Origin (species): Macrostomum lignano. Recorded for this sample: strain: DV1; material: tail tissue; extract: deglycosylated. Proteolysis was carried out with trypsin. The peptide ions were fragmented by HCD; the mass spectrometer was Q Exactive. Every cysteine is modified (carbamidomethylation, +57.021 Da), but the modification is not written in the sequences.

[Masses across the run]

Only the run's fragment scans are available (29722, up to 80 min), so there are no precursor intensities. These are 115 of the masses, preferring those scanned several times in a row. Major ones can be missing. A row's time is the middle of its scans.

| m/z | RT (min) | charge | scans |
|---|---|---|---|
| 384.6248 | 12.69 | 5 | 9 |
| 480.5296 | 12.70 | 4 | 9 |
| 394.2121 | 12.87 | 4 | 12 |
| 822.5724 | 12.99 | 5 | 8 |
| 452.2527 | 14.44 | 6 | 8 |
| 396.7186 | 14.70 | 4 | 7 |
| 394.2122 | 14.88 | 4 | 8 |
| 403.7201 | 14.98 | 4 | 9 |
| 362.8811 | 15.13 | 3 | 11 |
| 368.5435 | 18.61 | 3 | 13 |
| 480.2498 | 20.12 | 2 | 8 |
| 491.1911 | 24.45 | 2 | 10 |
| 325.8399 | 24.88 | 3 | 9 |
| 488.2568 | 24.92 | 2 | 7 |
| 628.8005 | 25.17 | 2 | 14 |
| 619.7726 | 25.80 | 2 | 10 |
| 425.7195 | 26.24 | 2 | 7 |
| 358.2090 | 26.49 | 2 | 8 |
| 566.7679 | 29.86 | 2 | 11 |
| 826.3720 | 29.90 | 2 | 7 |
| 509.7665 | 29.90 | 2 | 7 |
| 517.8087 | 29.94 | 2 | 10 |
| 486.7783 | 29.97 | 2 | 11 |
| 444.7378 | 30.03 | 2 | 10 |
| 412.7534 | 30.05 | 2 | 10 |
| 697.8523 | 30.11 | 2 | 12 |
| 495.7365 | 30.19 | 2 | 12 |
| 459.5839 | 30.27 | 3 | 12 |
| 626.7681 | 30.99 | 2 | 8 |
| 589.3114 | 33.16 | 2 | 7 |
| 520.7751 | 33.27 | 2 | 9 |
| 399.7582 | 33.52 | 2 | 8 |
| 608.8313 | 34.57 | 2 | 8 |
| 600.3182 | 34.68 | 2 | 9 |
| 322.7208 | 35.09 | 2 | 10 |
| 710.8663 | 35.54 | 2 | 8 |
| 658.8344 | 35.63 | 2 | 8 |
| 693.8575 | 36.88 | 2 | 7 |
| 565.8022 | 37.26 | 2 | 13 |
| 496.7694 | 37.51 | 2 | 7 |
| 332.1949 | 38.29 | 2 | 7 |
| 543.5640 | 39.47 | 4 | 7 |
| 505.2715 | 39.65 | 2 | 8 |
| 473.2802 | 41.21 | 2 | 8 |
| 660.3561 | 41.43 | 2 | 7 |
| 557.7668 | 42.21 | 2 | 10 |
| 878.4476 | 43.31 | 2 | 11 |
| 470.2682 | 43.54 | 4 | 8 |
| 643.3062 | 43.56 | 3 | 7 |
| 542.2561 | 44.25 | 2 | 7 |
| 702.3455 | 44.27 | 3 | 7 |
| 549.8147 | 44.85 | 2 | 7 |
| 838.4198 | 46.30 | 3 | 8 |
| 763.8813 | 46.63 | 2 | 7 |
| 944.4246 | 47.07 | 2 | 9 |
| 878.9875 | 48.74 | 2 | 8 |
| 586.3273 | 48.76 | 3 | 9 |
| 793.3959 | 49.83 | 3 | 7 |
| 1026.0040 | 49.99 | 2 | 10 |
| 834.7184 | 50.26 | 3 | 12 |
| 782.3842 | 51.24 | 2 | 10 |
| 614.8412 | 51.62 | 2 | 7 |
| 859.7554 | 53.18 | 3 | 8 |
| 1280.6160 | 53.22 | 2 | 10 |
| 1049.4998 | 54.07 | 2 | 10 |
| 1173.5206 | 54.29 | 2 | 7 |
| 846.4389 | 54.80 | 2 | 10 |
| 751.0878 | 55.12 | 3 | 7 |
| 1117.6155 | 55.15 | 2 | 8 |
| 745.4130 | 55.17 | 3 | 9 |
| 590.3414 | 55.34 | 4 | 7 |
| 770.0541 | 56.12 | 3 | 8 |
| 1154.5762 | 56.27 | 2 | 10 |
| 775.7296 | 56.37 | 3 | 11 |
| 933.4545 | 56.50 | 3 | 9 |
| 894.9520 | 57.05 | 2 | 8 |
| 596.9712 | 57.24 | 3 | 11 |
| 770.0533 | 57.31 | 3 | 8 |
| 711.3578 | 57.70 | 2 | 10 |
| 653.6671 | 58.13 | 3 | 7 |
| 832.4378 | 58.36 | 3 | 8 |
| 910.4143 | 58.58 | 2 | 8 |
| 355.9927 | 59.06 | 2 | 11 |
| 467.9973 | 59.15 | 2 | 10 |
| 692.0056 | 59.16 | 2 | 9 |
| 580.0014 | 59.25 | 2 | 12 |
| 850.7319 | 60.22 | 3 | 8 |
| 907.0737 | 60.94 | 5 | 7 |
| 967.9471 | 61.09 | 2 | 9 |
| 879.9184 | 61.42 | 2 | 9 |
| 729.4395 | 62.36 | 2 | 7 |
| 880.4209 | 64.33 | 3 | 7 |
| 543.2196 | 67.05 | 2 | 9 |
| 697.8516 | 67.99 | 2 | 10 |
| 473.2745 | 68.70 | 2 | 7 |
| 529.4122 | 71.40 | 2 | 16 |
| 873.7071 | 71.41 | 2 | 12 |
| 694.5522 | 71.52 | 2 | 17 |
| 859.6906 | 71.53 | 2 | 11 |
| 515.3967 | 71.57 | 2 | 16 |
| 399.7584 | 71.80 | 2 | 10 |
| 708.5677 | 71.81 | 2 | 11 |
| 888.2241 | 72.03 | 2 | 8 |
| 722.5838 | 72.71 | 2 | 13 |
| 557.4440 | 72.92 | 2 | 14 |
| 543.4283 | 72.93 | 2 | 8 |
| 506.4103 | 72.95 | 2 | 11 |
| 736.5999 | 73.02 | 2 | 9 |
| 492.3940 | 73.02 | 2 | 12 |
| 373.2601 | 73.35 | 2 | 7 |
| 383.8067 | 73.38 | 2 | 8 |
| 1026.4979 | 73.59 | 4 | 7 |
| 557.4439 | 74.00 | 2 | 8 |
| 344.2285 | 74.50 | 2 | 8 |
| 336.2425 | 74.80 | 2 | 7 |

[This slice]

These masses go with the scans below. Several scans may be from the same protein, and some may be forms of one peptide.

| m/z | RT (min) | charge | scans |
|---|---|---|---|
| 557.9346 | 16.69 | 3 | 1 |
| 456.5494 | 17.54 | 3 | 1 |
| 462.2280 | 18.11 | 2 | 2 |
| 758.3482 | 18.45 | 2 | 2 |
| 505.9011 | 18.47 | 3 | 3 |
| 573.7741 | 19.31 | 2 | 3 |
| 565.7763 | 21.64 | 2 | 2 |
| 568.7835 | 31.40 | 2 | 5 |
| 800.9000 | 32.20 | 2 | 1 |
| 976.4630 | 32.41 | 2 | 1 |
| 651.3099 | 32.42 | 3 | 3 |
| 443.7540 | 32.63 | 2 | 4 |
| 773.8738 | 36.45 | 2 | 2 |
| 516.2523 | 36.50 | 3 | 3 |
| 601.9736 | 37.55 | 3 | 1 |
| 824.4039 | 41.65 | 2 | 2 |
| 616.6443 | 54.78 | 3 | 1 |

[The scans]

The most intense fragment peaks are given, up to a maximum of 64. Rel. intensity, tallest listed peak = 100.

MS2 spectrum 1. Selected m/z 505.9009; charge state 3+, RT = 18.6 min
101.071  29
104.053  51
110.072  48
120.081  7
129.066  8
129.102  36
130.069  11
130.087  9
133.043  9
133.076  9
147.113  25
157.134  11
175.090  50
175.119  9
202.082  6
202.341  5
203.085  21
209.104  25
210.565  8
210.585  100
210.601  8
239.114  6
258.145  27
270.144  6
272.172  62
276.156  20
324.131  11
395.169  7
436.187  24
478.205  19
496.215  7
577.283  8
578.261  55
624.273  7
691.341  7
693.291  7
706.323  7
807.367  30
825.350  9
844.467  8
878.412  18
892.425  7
Matched peaks:
mz,ion
147.113,y1 +K
276.156,y2 +E
436.187,y3 +C
578.261,y5 +AA
691.341,y6 +L
892.425,y8 +SN
209.104,b2 +AH
324.131,b3 +D
395.169,b4 +A
496.215,b5 +T
624.273,b6 +Q
825.350,b8 +SN
129.102,y1-H2O
130.087,y1-NH3
258.145,y2-H2O
130.069,y2-NH3++
478.205,b5-H2O
693.291,b7-H2O
101.071,imm. Q
110.072,imm. H
133.043,imm. C(cam)
Interpretation: AHDATQSNLAACEK
Estimated confidence: almost certain
Close rivals: none
Protein: Uncharacterized protein (BOX15_Mlig010720g2, A0A267EM05)

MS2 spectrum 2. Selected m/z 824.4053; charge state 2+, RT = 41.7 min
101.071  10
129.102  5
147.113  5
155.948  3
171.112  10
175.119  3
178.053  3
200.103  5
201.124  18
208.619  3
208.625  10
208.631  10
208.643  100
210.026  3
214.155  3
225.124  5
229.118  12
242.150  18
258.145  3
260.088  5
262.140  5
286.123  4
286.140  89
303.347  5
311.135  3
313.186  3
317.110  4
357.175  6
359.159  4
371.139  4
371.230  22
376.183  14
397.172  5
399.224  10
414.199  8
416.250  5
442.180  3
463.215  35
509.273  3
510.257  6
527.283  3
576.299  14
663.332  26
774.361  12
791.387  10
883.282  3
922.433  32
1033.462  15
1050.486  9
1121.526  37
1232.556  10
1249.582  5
Matched peaks:
mz,ion
147.113,y1 +K
262.140,y2 +D
376.183,y3 +N
463.215,y4 +S
576.299,y5 +L
663.332,y6 +S
791.387,y7 +Q
922.433,y8 +M
1050.486,y9 +Q
1121.526,y10 +A
1249.582,y11 +Q
171.112,b2 +LG
286.140,b3 +D
399.224,b4 +L
527.283,b5 +Q
129.102,y1-H2O
359.159,y3-NH3
774.361,y7-NH3
1033.462,y9-NH3
1232.556,y11-NH3
509.273,b5-H2O
510.257,b5-NH3
258.145,a3
371.230,a4
200.103,internal QA
201.124,internal SL
214.155,internal LQ-CO
229.118,internal DL
242.150,internal LQ
313.186,internal LQA
317.110,internal SND
357.175,internal DLQ
414.199,internal GDLQ
101.071,imm. Q
Interpretation: LGDLQAQMQSLSNDK
Estimated confidence: almost certain
Close rivals: none
Protein: Uncharacterized protein (BOX15_Mlig010720g2, A0A267EM05)

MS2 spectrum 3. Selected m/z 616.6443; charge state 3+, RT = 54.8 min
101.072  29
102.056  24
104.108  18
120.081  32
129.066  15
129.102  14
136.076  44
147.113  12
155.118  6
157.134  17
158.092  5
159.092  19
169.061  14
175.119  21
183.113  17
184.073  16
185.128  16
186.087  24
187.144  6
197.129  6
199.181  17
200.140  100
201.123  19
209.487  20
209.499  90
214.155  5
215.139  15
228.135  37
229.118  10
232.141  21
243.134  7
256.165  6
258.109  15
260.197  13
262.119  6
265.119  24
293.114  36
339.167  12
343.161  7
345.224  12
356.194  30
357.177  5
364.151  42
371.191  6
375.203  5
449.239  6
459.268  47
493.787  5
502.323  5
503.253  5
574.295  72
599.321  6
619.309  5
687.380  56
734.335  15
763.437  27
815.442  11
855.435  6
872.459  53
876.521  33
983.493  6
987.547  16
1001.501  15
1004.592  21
Matched peaks:
mz,ion
175.119,y1 +R
232.141,y2 +G
345.224,y3 +L
459.268,y4 +N
574.295,y5 +D
687.380,y6 +I
815.442,y7 +Q
872.459,y8 +G
1001.501,y9 +E
293.114,b2 +YE
364.151,b3 +A
619.309,b6 +LAA
734.335,b7 +D
158.092,y1-NH3
855.435,y8-NH3
983.493,y9-H2O
265.119,a2
256.165,internal ALA
258.109,internal AAD
343.161,internal IDN
357.177,internal QID
371.191,internal LAAD
101.072,imm. Q
102.056,imm. E
136.076,imm. Y
Interpretation: YEALAADLEGQIDNLGR
Estimated confidence: almost certain
Close rivals: none
Protein: Uncharacterized protein (BOX15_Mlig010720g2, A0A267EM05)

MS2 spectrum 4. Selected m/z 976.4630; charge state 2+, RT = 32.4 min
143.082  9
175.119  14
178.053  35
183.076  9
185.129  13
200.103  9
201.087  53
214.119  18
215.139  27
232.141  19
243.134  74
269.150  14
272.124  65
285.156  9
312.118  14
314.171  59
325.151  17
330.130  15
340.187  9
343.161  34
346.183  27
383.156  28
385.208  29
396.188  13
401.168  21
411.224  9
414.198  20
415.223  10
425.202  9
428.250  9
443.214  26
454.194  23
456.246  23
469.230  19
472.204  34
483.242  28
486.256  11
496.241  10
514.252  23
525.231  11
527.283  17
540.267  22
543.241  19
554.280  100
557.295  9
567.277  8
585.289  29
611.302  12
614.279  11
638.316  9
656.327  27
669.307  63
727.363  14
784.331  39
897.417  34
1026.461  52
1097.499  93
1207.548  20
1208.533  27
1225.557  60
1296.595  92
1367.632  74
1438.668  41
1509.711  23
Matched peaks:
mz,ion
175.119,y1 +R
232.141,y2 +G
346.183,y3 +N
483.242,y4 +H
554.280,y5 +A
669.307,y6 +D
784.331,y7 +D
897.417,y8 +I
1026.461,y9 +E
1097.499,y10 +A
1225.557,y11 +Q
1296.595,y12 +A
1367.632,y13 +A
1438.668,y14 +A
1509.711,y15 +A
243.134,b2 +LE
314.171,b3 +A
443.214,b4 +E
514.252,b5 +A
585.289,b6 +A
656.327,b7 +A
727.363,b8 +A
1207.548,y11-H2O
1208.533,y11-NH3
425.202,b4-H2O
496.241,b5-H2O
567.277,b6-H2O
638.316,b7-H2O
215.139,a2
486.256,a5
557.295,a6
143.082,internal AA
183.076,internal EA-H2O
200.103,internal AQ
201.087,internal EA
214.119,internal AAA
272.124,internal AEA
285.156,internal AAAA
312.118,internal EAE-H2O
330.130,internal EAE
343.161,internal AEAA
401.168,internal EAEA
Interpretation: LEAEAAAAQAEIDDAHNGR
Estimated confidence: almost certain
Close rivals: none
Protein: Uncharacterized protein (BOX15_Mlig010720g2, A0A267EM05)

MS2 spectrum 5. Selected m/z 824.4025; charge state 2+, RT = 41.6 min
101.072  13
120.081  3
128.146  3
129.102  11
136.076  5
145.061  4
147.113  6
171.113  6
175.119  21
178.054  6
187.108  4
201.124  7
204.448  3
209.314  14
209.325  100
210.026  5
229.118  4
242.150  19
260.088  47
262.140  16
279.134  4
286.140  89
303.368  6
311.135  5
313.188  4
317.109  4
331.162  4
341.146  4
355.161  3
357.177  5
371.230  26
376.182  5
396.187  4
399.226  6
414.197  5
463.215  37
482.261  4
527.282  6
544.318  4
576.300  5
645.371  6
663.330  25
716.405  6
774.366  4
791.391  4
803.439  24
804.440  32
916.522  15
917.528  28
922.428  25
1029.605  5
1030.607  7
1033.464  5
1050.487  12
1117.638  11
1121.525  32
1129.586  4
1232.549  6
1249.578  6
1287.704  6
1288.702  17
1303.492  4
Same precursor as scan 2 and at about the same time. The peaks in common include that scan's y4, y5, y6, y7, y8, y9, y10 and y11.
Matched peaks:
mz,ion
147.113,y1 +K
262.140,y2 +D
376.182,y3 +N
463.215,y4 +S
576.300,y5 +L
663.330,y6 +S
791.391,y7 +Q
922.428,y8 +M
1050.487,y9 +Q
1121.525,y10 +A
1249.578,y11 +Q
171.113,b2 +LG
286.140,b3 +D
399.226,b4 +L
527.282,b5 +Q
129.102,y1-H2O
774.366,y7-NH3
1033.464,y9-NH3
1232.549,y11-NH3
371.230,a4
313.188,internal LQA
317.109,internal SND
357.177,internal DLQ
414.197,internal GDLQ
101.072,imm. Q
Interpretation: LGDLQAQMQSLSNDK
Estimated confidence: almost certain
Close rivals: none
Protein: Uncharacterized protein (BOX15_Mlig010720g2, A0A267EM05)
Likely interfering peptide: SGDVGNSLLSATQLQR/2 at m/z 823.43, with b2 145.061, y1 175.119, b3 260.088, y4 544.318, y5 645.371, y6 716.405, y7 803.439, y8 916.522, y9 1029.605, y12 1287.704

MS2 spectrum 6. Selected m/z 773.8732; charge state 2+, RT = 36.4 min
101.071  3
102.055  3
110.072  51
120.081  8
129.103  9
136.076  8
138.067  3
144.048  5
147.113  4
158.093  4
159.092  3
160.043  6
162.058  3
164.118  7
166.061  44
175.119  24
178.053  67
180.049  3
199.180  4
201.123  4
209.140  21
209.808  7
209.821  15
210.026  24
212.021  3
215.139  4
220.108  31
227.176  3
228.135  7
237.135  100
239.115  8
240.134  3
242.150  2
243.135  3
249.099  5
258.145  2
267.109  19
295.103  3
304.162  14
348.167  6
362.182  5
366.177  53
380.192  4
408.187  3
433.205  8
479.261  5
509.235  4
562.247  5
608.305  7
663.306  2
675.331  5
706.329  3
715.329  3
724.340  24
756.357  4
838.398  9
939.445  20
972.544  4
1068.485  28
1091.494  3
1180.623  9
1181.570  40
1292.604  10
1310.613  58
Matched peaks:
mz,ion
175.119,y1 +R
304.162,y2 +E
433.205,y3 +E
562.247,y4 +E
675.331,y5 +L
838.398,y6 +Y
939.445,y7 +T
1068.485,y8 +E
1181.570,y9 +L
1310.613,y10 +E
724.340,y11++ +H
237.135,b2 +VH
366.177,b3 +E
479.261,b4 +L
608.305,b5 +E
158.093,y1-NH3
1292.604,y10-H2O
715.329,y11-H2O++
348.167,b3-H2O
209.140,a2
215.139,internal EL-CO
239.115,internal HE-CO
243.135,internal EL
249.099,internal HE-H2O
267.109,internal HE
362.182,internal HEL-H2O
380.192,internal HEL
509.235,internal HELE
102.055,imm. E
110.072,imm. H
136.076,imm. Y
Interpretation: VHELETYLEEER
Estimated confidence: almost certain
Close rivals: none
Protein: Uncharacterized protein (BOX15_Mlig010720g2, A0A267EM05)

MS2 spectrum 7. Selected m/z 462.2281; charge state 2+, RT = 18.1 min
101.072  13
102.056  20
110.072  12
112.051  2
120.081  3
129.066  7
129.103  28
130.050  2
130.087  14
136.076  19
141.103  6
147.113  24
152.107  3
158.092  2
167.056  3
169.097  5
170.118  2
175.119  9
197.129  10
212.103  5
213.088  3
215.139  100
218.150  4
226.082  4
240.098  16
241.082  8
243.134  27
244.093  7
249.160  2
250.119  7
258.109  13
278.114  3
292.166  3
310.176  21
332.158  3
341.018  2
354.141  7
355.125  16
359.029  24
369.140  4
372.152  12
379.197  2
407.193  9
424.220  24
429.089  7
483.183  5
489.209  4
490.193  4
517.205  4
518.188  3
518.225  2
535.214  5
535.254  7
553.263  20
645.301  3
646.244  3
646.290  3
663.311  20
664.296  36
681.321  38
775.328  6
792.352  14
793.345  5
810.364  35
Matched peaks:
mz,ion
147.113,y1 +K
310.176,y2 +Y
424.220,y3 +N
553.263,y4 +E
681.321,y5 +Q
810.364,y6 +E
243.134,b2 +LE
129.103,y1-H2O
130.087,y1-NH3
292.166,y2-H2O
407.193,y3-NH3
535.254,y4-H2O
663.311,y5-H2O
664.296,y5-NH3
332.158,y5-H2O++
792.352,y6-H2O
215.139,a2
226.082,internal EN-H2O
240.098,internal EQ-H2O
244.093,internal EN
250.119,internal NY-CO
258.109,internal EQ
278.114,internal NY
354.141,internal QEN-H2O
372.152,internal QEN
535.214,internal QENY
101.072,imm. Q
102.056,imm. E
136.076,imm. Y
Interpretation: LEQENYK
Estimated confidence: almost certain
Close rivals: none
Protein: Uncharacterized protein (BOX15_Mlig010720g2, A0A267EM05)

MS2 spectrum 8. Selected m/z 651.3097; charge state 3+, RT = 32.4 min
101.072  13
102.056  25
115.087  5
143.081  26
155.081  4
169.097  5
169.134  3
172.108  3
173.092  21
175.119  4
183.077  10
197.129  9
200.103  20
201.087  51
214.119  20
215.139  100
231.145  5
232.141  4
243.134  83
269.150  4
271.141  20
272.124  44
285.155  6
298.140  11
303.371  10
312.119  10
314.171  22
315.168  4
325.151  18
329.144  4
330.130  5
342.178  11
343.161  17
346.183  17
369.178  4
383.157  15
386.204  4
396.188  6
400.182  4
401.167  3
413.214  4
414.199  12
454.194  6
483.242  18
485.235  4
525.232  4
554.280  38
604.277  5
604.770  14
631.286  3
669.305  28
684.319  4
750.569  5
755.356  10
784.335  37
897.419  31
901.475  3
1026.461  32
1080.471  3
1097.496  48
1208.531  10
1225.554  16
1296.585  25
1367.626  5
Same neutral mass as scan 4, in a different charge state and at about the same time. Recurring here: that scan's y6, y7, y8, y9, y10, y11, y12 and y13.
Matched peaks:
mz,ion
175.119,y1 +R
232.141,y2 +G
346.183,y3 +N
483.242,y4 +H
554.280,y5 +A
669.305,y6 +D
784.335,y7 +D
897.419,y8 +I
1026.461,y9 +E
1097.496,y10 +A
1225.554,y11 +Q
1296.585,y12 +A
1367.626,y13 +A
684.319,y13++
755.356,y15++ +AA
243.134,b2 +LE
314.171,b3 +A
1080.471,y10-NH3
1208.531,y11-NH3
604.277,y11-H2O++
604.770,y11-NH3++
215.139,a2
115.087,internal AA-CO
143.081,internal AA
172.108,internal AQ-CO
173.092,internal EA-CO
183.077,internal EA-H2O
200.103,internal AQ
201.087,internal EA
214.119,internal AAA
271.141,internal AAQ
272.124,internal AEA
285.155,internal AAAA
312.119,internal EAE-H2O
329.144,internal QAE
330.130,internal EAE
342.178,internal AAAQ
343.161,internal AEAA
400.182,internal AQAE
401.167,internal EAEA
101.072,imm. Q
102.056,imm. E
Interpretation: LEAEAAAAQAEIDDAHNGR
Estimated confidence: almost certain
Close rivals: none
Protein: Uncharacterized protein (BOX15_Mlig010720g2, A0A267EM05)

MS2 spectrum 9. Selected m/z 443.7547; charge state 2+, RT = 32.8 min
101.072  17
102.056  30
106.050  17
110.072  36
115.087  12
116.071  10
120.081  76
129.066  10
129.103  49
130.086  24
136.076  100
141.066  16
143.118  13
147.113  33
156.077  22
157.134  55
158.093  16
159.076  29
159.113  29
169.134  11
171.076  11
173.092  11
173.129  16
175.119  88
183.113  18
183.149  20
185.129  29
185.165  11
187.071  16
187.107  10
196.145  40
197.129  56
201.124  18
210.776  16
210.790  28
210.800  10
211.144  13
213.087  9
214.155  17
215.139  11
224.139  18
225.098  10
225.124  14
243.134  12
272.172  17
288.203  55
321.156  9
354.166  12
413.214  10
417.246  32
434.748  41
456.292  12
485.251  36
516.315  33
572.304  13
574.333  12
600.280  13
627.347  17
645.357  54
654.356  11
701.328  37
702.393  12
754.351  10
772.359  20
Matched peaks:
mz,ion
175.119,y1 +R
288.203,y2 +I
417.246,y3 +E
516.315,y4 +V
645.357,y5 +E
158.093,y1-NH3
627.347,y5-H2O
224.139,b2-H2O
225.124,b2-NH3
354.166,b3-NH3
101.072,a1
214.155,a2
434.748,precursor-H2O++
102.056,imm. E
Interpretation: QLEVEIR
Estimated confidence: almost certain
Close rivals: none
Protein: Uncharacterized protein (BOX15_Mlig010720g2, A0A267EM05)

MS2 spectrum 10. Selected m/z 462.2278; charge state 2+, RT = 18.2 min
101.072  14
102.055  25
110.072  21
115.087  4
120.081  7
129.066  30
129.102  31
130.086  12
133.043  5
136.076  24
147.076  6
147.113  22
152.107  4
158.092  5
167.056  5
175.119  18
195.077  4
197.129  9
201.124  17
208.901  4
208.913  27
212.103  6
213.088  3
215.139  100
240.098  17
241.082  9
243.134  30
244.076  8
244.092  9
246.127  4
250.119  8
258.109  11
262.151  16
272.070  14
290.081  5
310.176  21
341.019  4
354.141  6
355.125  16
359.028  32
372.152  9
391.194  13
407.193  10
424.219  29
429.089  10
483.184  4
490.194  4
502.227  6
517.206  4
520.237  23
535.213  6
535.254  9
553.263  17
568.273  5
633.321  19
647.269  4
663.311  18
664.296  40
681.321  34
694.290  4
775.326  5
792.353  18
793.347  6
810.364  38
The same precursor as scan 7 and at about the same time. The peaks in common include that scan's b2, y1, y2, y3, y4, y5 and y6.
Matched peaks:
mz,ion
147.113,y1 +K
310.176,y2 +Y
424.219,y3 +N
553.263,y4 +E
681.321,y5 +Q
810.364,y6 +E
243.134,b2 +LE
129.102,y1-H2O
130.086,y1-NH3
407.193,y3-NH3
535.254,y4-H2O
663.311,y5-H2O
664.296,y5-NH3
792.353,y6-H2O
215.139,a2
240.098,internal EQ-H2O
244.092,internal EN
258.109,internal EQ
354.141,internal QEN-H2O
372.152,internal QEN
535.213,internal QENY
101.072,imm. Q
102.055,imm. E
136.076,imm. Y
Interpretation: LEQENYK
Estimated confidence: almost certain
Close rivals: none
Protein: Uncharacterized protein (BOX15_Mlig010720g2, A0A267EM05)

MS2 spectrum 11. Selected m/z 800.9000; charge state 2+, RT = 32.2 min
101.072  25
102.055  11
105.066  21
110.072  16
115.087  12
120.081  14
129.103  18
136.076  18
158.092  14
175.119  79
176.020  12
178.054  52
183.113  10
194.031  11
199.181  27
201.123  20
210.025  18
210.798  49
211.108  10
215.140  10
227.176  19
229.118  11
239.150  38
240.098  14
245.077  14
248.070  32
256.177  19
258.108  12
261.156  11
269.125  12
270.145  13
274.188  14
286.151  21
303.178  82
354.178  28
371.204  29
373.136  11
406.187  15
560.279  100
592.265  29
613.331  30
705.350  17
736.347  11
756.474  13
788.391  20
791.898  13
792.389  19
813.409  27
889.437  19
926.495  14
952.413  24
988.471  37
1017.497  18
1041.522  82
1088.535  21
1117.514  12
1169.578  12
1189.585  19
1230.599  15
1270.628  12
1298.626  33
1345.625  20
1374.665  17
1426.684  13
Matched peaks:
mz,ion
175.119,y1 +R
303.178,y2 +Q
560.279,y4 +QE
788.391,y6 +LD
988.471,y8 +AE
1117.514,y9 +E
1230.599,y10 +L
1345.625,y11 +D
256.177,b2 +VR
371.204,b3 +D
613.331,b5 +LE
813.409,b7 +AE
926.495,b8 +L
1041.522,b9 +D
1169.578,b10 +Q
1298.626,b11 +E
1426.684,b12 +Q
158.092,y1-NH3
286.151,y2-NH3
239.150,b2-NH3
354.178,b3-NH3
1270.628,a11
791.898,precursor-H2O++
792.389,precursor-NH3++
201.123,internal DL-CO
229.118,internal DL
240.098,internal QE-H2O
258.108,internal QE
373.136,internal DQE
101.072,imm. Q
102.055,imm. E
Interpretation: VRDLEAELDQEQR
Estimated confidence: almost certain
Close rivals: none
Protein: Uncharacterized protein (BOX15_Mlig010720g2, A0A267EM05)
Likely interfering peptide: ILGQTAQANLEETGR/2 at m/z 800.92, with b2 227.176, y8 889.437, y9 1017.497, y10 1088.535, y11 1189.585, y13 1374.665

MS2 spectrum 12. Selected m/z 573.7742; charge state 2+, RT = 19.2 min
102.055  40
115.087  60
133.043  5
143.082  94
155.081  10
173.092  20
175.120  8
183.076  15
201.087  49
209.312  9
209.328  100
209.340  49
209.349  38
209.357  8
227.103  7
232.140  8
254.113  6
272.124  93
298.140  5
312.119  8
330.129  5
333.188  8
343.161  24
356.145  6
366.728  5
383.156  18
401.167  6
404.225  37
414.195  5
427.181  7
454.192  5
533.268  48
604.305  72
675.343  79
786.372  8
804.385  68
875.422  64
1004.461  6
Matched peaks:
mz,ion
175.120,y1 +R
232.140,y2 +G
333.188,y3 +T
404.225,y4 +A
533.268,y5 +E
604.305,y6 +A
675.343,y7 +A
804.385,y8 +E
875.422,y9 +A
1004.461,y10 +E
143.082,b2 +AA
272.124,b3 +E
343.161,b4 +A
786.372,y8-H2O
254.113,b3-H2O
454.192,b5-H2O
115.087,a2
155.081,internal AT-H2O
173.092,internal AT
183.076,internal AE-H2O
201.087,internal AE
312.119,internal EAE-H2O
330.129,internal EAE
401.167,internal AEAE
102.055,imm. E
Interpretation: AAEAEAAEATGR
Estimated confidence: almost certain
Close rivals: none
Protein: Uncharacterized protein (BOX15_Mlig010720g2, A0A267EM05)

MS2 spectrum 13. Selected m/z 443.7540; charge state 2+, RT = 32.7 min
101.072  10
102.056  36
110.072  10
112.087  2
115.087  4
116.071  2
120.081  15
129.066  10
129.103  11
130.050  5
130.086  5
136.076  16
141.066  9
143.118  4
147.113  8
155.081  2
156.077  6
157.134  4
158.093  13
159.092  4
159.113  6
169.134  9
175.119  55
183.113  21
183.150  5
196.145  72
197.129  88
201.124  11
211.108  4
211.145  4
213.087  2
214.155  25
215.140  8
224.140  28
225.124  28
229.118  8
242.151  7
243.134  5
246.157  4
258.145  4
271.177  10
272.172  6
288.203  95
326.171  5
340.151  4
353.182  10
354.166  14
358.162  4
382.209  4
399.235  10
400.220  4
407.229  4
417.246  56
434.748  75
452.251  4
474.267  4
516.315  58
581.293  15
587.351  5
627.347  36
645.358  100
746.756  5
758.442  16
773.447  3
Same precursor as scan 9 and at about the same time. The peaks in common include scan 9's y1, y2, y3, y4 and y5.
Matched peaks:
mz,ion
175.119,y1 +R
288.203,y2 +I
417.246,y3 +E
516.315,y4 +V
645.358,y5 +E
758.442,y6 +L
242.151,b2 +QL
158.093,y1-NH3
271.177,y2-NH3
399.235,y3-H2O
400.220,y3-NH3
627.347,y5-H2O
224.140,b2-H2O
225.124,b2-NH3
353.182,b3-H2O
354.166,b3-NH3
452.251,b4-H2O
581.293,b5-H2O
101.072,a1
214.155,a2
434.748,precursor-H2O++
201.124,internal EV-CO
211.108,internal EV-H2O
215.140,internal LE-CO
229.118,internal EV
243.134,internal LE
340.151,internal EVE-H2O
358.162,internal EVE
102.056,imm. E
112.087,imm. R-NH3
Interpretation: QLEVEIR
Estimated confidence: almost certain
Close rivals: none
Protein: Uncharacterized protein (BOX15_Mlig010720g2, A0A267EM05)

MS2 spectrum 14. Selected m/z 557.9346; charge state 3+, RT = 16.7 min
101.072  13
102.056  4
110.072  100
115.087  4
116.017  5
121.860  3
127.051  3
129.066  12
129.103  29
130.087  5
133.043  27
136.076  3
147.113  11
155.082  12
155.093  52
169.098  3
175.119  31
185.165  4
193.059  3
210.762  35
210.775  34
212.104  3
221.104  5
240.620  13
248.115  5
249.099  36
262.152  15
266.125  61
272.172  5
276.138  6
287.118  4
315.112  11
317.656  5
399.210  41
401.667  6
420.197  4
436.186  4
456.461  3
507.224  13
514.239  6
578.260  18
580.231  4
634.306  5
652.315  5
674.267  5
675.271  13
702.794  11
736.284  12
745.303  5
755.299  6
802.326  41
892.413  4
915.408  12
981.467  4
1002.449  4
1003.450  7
Relative to scan 1, the neutral mass is about 156.10 Da heavier. The peaks in common include scan 1's y1, y3, y5 and y8. Shifted by that mass: scan 1's b5 to 652.315 (b6 here).
Matched peaks:
mz,ion
147.113,y1 +K
436.186,y3 +CE
507.224,y4 +A
578.260,y5 +A
892.413,y8 +SNL
240.620,b4++
276.138,b5++ +A
652.315,b6 +T
129.103,y1-H2O
130.087,y1-NH3
1003.450,y9-NH3
634.306,b6-H2O
317.656,b6-H2O++
101.072,imm. Q
102.056,imm. E
110.072,imm. H
133.043,imm. C(cam)
Interpretation: RAHDATQSNLAACEK
Estimated confidence: almost certain
Close rivals: none
Protein: Uncharacterized protein (BOX15_Mlig010720g2, A0A267EM05)
Likely interfering peptide: HQPGCSSLGACDHSR/3 at m/z 556.90, with y1 175.119, y2 262.152, b2 266.125, y3 399.210, b4 420.197, y4 514.239, b5 580.231, y5 674.267, y6 745.303, y7 802.326, y8 915.408, y9 1002.449

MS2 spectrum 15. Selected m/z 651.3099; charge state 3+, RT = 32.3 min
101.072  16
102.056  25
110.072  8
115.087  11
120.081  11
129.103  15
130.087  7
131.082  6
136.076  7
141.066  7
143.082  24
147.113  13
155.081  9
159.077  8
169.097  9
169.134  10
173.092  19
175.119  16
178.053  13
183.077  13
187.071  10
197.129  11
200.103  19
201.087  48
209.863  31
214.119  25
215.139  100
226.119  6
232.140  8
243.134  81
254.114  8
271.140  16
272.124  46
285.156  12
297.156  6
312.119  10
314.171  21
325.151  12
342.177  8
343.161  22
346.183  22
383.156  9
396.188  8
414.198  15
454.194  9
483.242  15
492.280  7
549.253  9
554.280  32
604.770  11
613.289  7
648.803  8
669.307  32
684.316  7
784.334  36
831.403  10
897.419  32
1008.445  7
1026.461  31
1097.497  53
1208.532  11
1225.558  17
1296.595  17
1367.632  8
Same precursor as scan 8 and at about the same time. Recurring here: that scan's y7, y8, y9, y10, y11, y12, y13 and y13++.
Matched peaks:
mz,ion
175.119,y1 +R
232.140,y2 +G
346.183,y3 +N
483.242,y4 +H
554.280,y5 +A
669.307,y6 +D
784.334,y7 +D
897.419,y8 +I
1026.461,y9 +E
1097.497,y10 +A
549.253,y10++
1225.558,y11 +Q
1296.595,y12 +A
648.803,y12++
1367.632,y13 +A
684.316,y13++
243.134,b2 +LE
314.171,b3 +A
1008.445,y9-H2O
1208.532,y11-NH3
604.770,y11-NH3++
215.139,a2
115.087,internal AA-CO
143.082,internal AA
159.077,internal DA-CO
173.092,internal EA-CO
183.077,internal EA-H2O
187.071,internal DA
200.103,internal AQ
201.087,internal EA
214.119,internal AAA
254.114,internal AEA-H2O
271.140,internal AAQ
272.124,internal AEA
285.156,internal AAAA
342.177,internal AAAQ
343.161,internal AEAA
101.072,imm. Q
102.056,imm. E
110.072,imm. H
Interpretation: LEAEAAAAQAEIDDAHNGR
Estimated confidence: almost certain
Close rivals: none
Protein: Uncharacterized protein (BOX15_Mlig010720g2, A0A267EM05)

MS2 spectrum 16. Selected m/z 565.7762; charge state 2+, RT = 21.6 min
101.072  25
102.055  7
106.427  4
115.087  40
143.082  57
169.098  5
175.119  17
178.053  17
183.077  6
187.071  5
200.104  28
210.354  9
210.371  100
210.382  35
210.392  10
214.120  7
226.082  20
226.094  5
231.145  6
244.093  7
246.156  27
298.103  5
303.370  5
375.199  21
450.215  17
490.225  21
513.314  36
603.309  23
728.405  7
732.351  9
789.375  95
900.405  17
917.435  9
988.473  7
Matched peaks:
mz,ion
175.119,y1 +R
246.156,y2 +A
375.199,y3 +E
490.225,y4 +D
603.309,y5 +L
732.351,y6 +E
789.375,y7 +G
917.435,y8 +Q
988.473,y9 +A
143.082,b2 +AA
214.120,b3 +A
900.405,y8-NH3
450.215,y8-H2O++
115.087,a2
187.071,internal GE
200.104,internal AQ
101.072,imm. Q
102.055,imm. E
Interpretation: AAAQGELDEAR
Estimated confidence: almost certain
Close rivals: none
Protein: Uncharacterized protein (BOX15_Mlig010720g2, A0A267EM05)

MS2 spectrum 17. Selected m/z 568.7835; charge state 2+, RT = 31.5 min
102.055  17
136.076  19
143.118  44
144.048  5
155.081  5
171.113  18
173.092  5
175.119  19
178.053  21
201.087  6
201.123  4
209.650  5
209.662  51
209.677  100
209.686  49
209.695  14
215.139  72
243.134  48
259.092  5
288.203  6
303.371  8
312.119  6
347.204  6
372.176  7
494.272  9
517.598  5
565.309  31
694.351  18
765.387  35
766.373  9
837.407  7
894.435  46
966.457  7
Matched peaks:
mz,ion
175.119,y1 +R
347.204,y3 +AT
494.272,y4 +F
565.309,y5 +A
694.351,y6 +E
765.387,y7 +A
894.435,y8 +E
243.134,b2 +LE
372.176,b3 +E
215.139,a2
155.081,internal AT-H2O
173.092,internal AT
201.087,internal EA
259.092,internal EE
102.055,imm. E
Interpretation: LEEAEAFATR
Estimated confidence: almost certain
Close rivals: none
Protein: Uncharacterized protein (BOX15_Mlig010720g2, A0A267EM05)

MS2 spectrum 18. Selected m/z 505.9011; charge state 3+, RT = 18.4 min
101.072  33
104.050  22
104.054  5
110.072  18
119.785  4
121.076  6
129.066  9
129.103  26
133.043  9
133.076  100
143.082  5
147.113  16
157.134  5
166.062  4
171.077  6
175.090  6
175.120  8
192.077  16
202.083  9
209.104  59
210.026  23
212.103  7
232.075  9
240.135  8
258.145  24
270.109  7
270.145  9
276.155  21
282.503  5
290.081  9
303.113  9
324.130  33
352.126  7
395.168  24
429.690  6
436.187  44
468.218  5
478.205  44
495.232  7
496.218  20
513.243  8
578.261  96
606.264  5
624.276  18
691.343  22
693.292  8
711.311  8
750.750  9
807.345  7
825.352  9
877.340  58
The same precursor as scan 1 and at about the same time. Shared peaks include that scan's b5, b6, b8, y1, y2, y3, y5 and y6.
Matched peaks:
mz,ion
147.113,y1 +K
276.155,y2 +E
436.187,y3 +C
578.261,y5 +AA
691.343,y6 +L
209.104,b2 +AH
324.130,b3 +D
395.168,b4 +A
496.218,b5 +T
624.276,b6 +Q
711.311,b7 +S
825.352,b8 +N
129.103,y1-H2O
258.145,y2-H2O
478.205,b5-H2O
606.264,b6-H2O
693.292,b7-H2O
807.345,b8-H2O
468.218,a5
143.082,internal AA
202.083,internal SN
232.075,internal AC
290.081,internal CE
303.113,internal AAC
101.072,imm. Q
110.072,imm. H
133.043,imm. C(cam)
Interpretation: AHDATQSNLAACEK
Estimated confidence: almost certain
Close rivals: none
Protein: Uncharacterized protein (BOX15_Mlig010720g2, A0A267EM05)

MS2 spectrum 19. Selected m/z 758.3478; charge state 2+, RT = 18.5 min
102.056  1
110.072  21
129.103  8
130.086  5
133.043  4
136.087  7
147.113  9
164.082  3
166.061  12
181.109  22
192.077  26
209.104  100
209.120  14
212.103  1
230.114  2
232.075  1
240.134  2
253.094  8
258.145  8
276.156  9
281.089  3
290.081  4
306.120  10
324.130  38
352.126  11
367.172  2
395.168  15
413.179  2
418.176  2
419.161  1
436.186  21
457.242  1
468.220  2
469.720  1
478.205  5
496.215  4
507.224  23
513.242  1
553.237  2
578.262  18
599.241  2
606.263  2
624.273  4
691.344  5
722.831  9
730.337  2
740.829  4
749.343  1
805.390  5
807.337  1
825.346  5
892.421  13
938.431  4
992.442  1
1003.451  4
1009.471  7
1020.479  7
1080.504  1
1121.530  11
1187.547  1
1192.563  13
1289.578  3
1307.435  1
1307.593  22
The same neutral mass as scan 1, at another charge and at about the same time. Recurring here: that scan's b6, b8, y1, y2, y3, y5, y6 and y8.
Matched peaks:
mz,ion
147.113,y1 +K
276.156,y2 +E
436.186,y3 +C
507.224,y4 +A
578.262,y5 +A
691.344,y6 +L
805.390,y7 +N
892.421,y8 +S
1020.479,y9 +Q
1121.530,y10 +T
1192.563,y11 +A
1307.593,y12 +D
722.831,y13++ +H
209.104,b2 +AH
324.130,b3 +D
395.168,b4 +A
496.215,b5 +T
624.273,b6 +Q
825.346,b8 +SN
413.179,b8++
938.431,b9 +L
469.720,b9++
1009.471,b10 +A
1080.504,b11 +A
129.103,y1-H2O
130.086,y1-NH3
258.145,y2-H2O
418.176,y3-H2O
419.161,y3-NH3
1003.451,y9-NH3
1289.578,y12-H2O
306.120,b3-H2O
478.205,b5-H2O
606.263,b6-H2O
807.337,b8-H2O
992.442,b10-NH3
181.109,a2
367.172,a4
468.220,a5
749.343,precursor-H2O++
212.103,internal TQ-H2O
230.114,internal TQ
232.075,internal AC
253.094,internal HD
290.081,internal CE
102.056,imm. E
110.072,imm. H
133.043,imm. C(cam)
Interpretation: AHDATQSNLAACEK
Estimated confidence: almost certain
Close rivals: none
Protein: Uncharacterized protein (BOX15_Mlig010720g2, A0A267EM05)

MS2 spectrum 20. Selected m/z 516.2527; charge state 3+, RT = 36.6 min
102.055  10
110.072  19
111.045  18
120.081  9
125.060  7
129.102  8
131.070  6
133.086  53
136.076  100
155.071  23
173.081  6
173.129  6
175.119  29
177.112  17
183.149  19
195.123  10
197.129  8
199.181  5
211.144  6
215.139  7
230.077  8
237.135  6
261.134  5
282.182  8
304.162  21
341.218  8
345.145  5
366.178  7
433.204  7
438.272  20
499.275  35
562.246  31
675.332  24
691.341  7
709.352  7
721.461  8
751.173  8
Same neutral mass as scan 6, at another charge and at about the same time. The peaks in common include that scan's b2, b3, y1, y2, y3, y4 and y5.
Matched peaks:
mz,ion
175.119,y1 +R
304.162,y2 +E
433.204,y3 +E
562.246,y4 +E
675.332,y5 +L
237.135,b2 +VH
366.178,b3 +E
709.352,b6 +LET
691.341,b6-H2O
102.055,imm. E
110.072,imm. H
136.076,imm. Y
Interpretation: VHELETYLEEER
Estimated confidence: almost certain
Close rivals: none
Protein: Uncharacterized protein (BOX15_Mlig010720g2, A0A267EM05)

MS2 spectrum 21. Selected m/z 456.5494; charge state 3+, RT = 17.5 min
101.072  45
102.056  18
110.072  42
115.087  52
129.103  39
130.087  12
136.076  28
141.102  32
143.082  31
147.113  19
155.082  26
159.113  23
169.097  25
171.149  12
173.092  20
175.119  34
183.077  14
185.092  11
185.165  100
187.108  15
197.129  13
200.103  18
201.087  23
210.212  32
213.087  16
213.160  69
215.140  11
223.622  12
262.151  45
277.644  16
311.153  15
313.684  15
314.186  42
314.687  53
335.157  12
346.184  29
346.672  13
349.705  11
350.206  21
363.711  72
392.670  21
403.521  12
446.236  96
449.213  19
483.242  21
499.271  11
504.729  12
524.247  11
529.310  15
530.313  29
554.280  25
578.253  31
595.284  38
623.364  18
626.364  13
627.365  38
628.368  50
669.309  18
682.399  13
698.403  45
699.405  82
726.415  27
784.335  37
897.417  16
Against scan 8, this peptide measures about 584.28 Da lighter. Recurring here: that scan's y1, y3, y4, y5, y6, y7 and y8.
Matched peaks:
mz,ion
175.119,y1 +R
346.184,y3 +NG
483.242,y4 +H
554.280,y5 +A
277.644,y5++
669.309,y6 +D
335.157,y6++
784.335,y7 +D
392.670,y7++
897.417,y8 +I
449.213,y8++
143.082,b2 +AA
504.729,y9-H2O++
115.087,a2
101.072,imm. Q
102.056,imm. E
110.072,imm. H
Interpretation: AAQAEIDDAHNGR
Estimated confidence: almost certain
Close rivals: none
Protein: Uncharacterized protein (BOX15_Mlig010720g2, A0A267EM05)

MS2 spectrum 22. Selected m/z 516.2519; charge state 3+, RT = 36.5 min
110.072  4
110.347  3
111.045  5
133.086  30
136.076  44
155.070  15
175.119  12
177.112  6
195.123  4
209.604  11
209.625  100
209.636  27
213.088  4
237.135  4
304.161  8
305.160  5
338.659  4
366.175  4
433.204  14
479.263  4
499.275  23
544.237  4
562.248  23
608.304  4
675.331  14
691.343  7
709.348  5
The same neutral mass as scan 6, in a different charge state and at about the same time. Shared peaks include that scan's b3, b4, b5, y1, y2, y3, y4 and y5.
Matched peaks:
mz,ion
175.119,y1 +R
304.161,y2 +E
433.204,y3 +E
562.248,y4 +E
675.331,y5 +L
237.135,b2 +VH
366.175,b3 +E
479.263,b4 +L
608.304,b5 +E
709.348,b6 +T
544.237,y4-H2O
691.343,b6-H2O
110.072,imm. H
136.076,imm. Y
Interpretation: VHELETYLEEER
Estimated confidence: almost certain
Close rivals: none
Protein: Uncharacterized protein (BOX15_Mlig010720g2, A0A267EM05)

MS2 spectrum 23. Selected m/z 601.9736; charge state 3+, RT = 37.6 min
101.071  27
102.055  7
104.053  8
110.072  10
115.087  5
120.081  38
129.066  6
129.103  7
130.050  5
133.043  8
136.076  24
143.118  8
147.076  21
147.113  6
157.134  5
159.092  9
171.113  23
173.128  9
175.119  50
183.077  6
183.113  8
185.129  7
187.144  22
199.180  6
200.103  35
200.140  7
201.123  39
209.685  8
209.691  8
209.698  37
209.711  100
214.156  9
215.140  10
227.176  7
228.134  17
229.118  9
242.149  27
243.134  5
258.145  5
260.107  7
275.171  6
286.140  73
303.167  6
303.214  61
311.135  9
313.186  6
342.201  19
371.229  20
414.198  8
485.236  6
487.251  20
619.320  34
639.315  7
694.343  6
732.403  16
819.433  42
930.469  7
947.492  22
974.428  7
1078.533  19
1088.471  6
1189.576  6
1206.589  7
Compared with scan 2, this peptide measures about 156.10 Da heavier. The peaks in common include scan 2's b2 and b3. Moved by the same mass: scan 2's y1 to 303.214 (y2 here), y4 to 619.320 (y5 here), y5 to 732.403 (y6 here), y6 to 819.433 (y7 here), y7 to 947.492 (y8 here).
Matched peaks:
mz,ion
175.119,y1 +R
303.214,y2 +K
619.320,y5 +SND
732.403,y6 +L
819.433,y7 +S
947.492,y8 +Q
1078.533,y9 +M
1206.589,y10 +Q
639.315,y11++ +A
171.113,b2 +LG
286.140,b3 +D
930.469,y8-NH3
1189.576,y10-NH3
694.343,y12-H2O++
143.118,a2
258.145,a3
313.186,internal LQA
414.198,internal GDLQ
101.071,imm. Q
104.053,imm. M
Interpretation: LGDLQAQMQSLSNDKR
Estimated confidence: almost certain
Close rivals: none
Protein: Uncharacterized protein (BOX15_Mlig010720g2, A0A267EM05)

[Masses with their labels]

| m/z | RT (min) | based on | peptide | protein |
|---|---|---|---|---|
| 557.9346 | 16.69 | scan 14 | RAHDATQSNLAACEK | Uncharacterized protein (A0A267EM05) |
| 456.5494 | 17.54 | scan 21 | AAQAEIDDAHNGR | Uncharacterized protein (A0A267EM05) |
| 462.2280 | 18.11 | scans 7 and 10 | LEQENYK | Uncharacterized protein (A0A267EM05) |
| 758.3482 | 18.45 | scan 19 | AHDATQSNLAACEK | Uncharacterized protein (A0A267EM05) |
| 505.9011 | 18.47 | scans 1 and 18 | AHDATQSNLAACEK | Uncharacterized protein (A0A267EM05) |
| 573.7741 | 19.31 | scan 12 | AAEAEAAEATGR | Uncharacterized protein (A0A267EM05) |
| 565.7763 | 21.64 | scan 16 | AAAQGELDEAR | Uncharacterized protein (A0A267EM05) |
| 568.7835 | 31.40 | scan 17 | LEEAEAFATR | Uncharacterized protein (A0A267EM05) |
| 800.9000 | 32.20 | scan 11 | VRDLEAELDQEQR | Uncharacterized protein (A0A267EM05) |
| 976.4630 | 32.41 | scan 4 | LEAEAAAAQAEIDDAHNGR | Uncharacterized protein (A0A267EM05) |
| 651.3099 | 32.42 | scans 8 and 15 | LEAEAAAAQAEIDDAHNGR | Uncharacterized protein (A0A267EM05) |
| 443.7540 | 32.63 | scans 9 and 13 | QLEVEIR | Uncharacterized protein (A0A267EM05) |
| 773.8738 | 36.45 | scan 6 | VHELETYLEEER | Uncharacterized protein (A0A267EM05) |
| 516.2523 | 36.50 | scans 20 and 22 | VHELETYLEEER | Uncharacterized protein (A0A267EM05) |
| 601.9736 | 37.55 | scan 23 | LGDLQAQMQSLSNDKR | Uncharacterized protein (A0A267EM05) |
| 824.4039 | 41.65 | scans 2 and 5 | LGDLQAQMQSLSNDK | Uncharacterized protein (A0A267EM05) |
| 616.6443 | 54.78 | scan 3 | YEALAADLEGQIDNLGR | Uncharacterized protein (A0A267EM05) |

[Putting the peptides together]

- Scans 1, 2, 3, 4, 5, 6, 7, 8, 9, 10, 11, 12, 13, 14, 15, 16, 17, 18, 19, 20, 21, 22 and 23: 14 peptides of Uncharacterized protein (BOX15_Mlig010720g2, A0A267EM05). These scans cover residues 562-578, 594-620, 623-633, 645-672, 674-692, 715-721, 729-735, 741-750 and 763-775 of its 894 residues.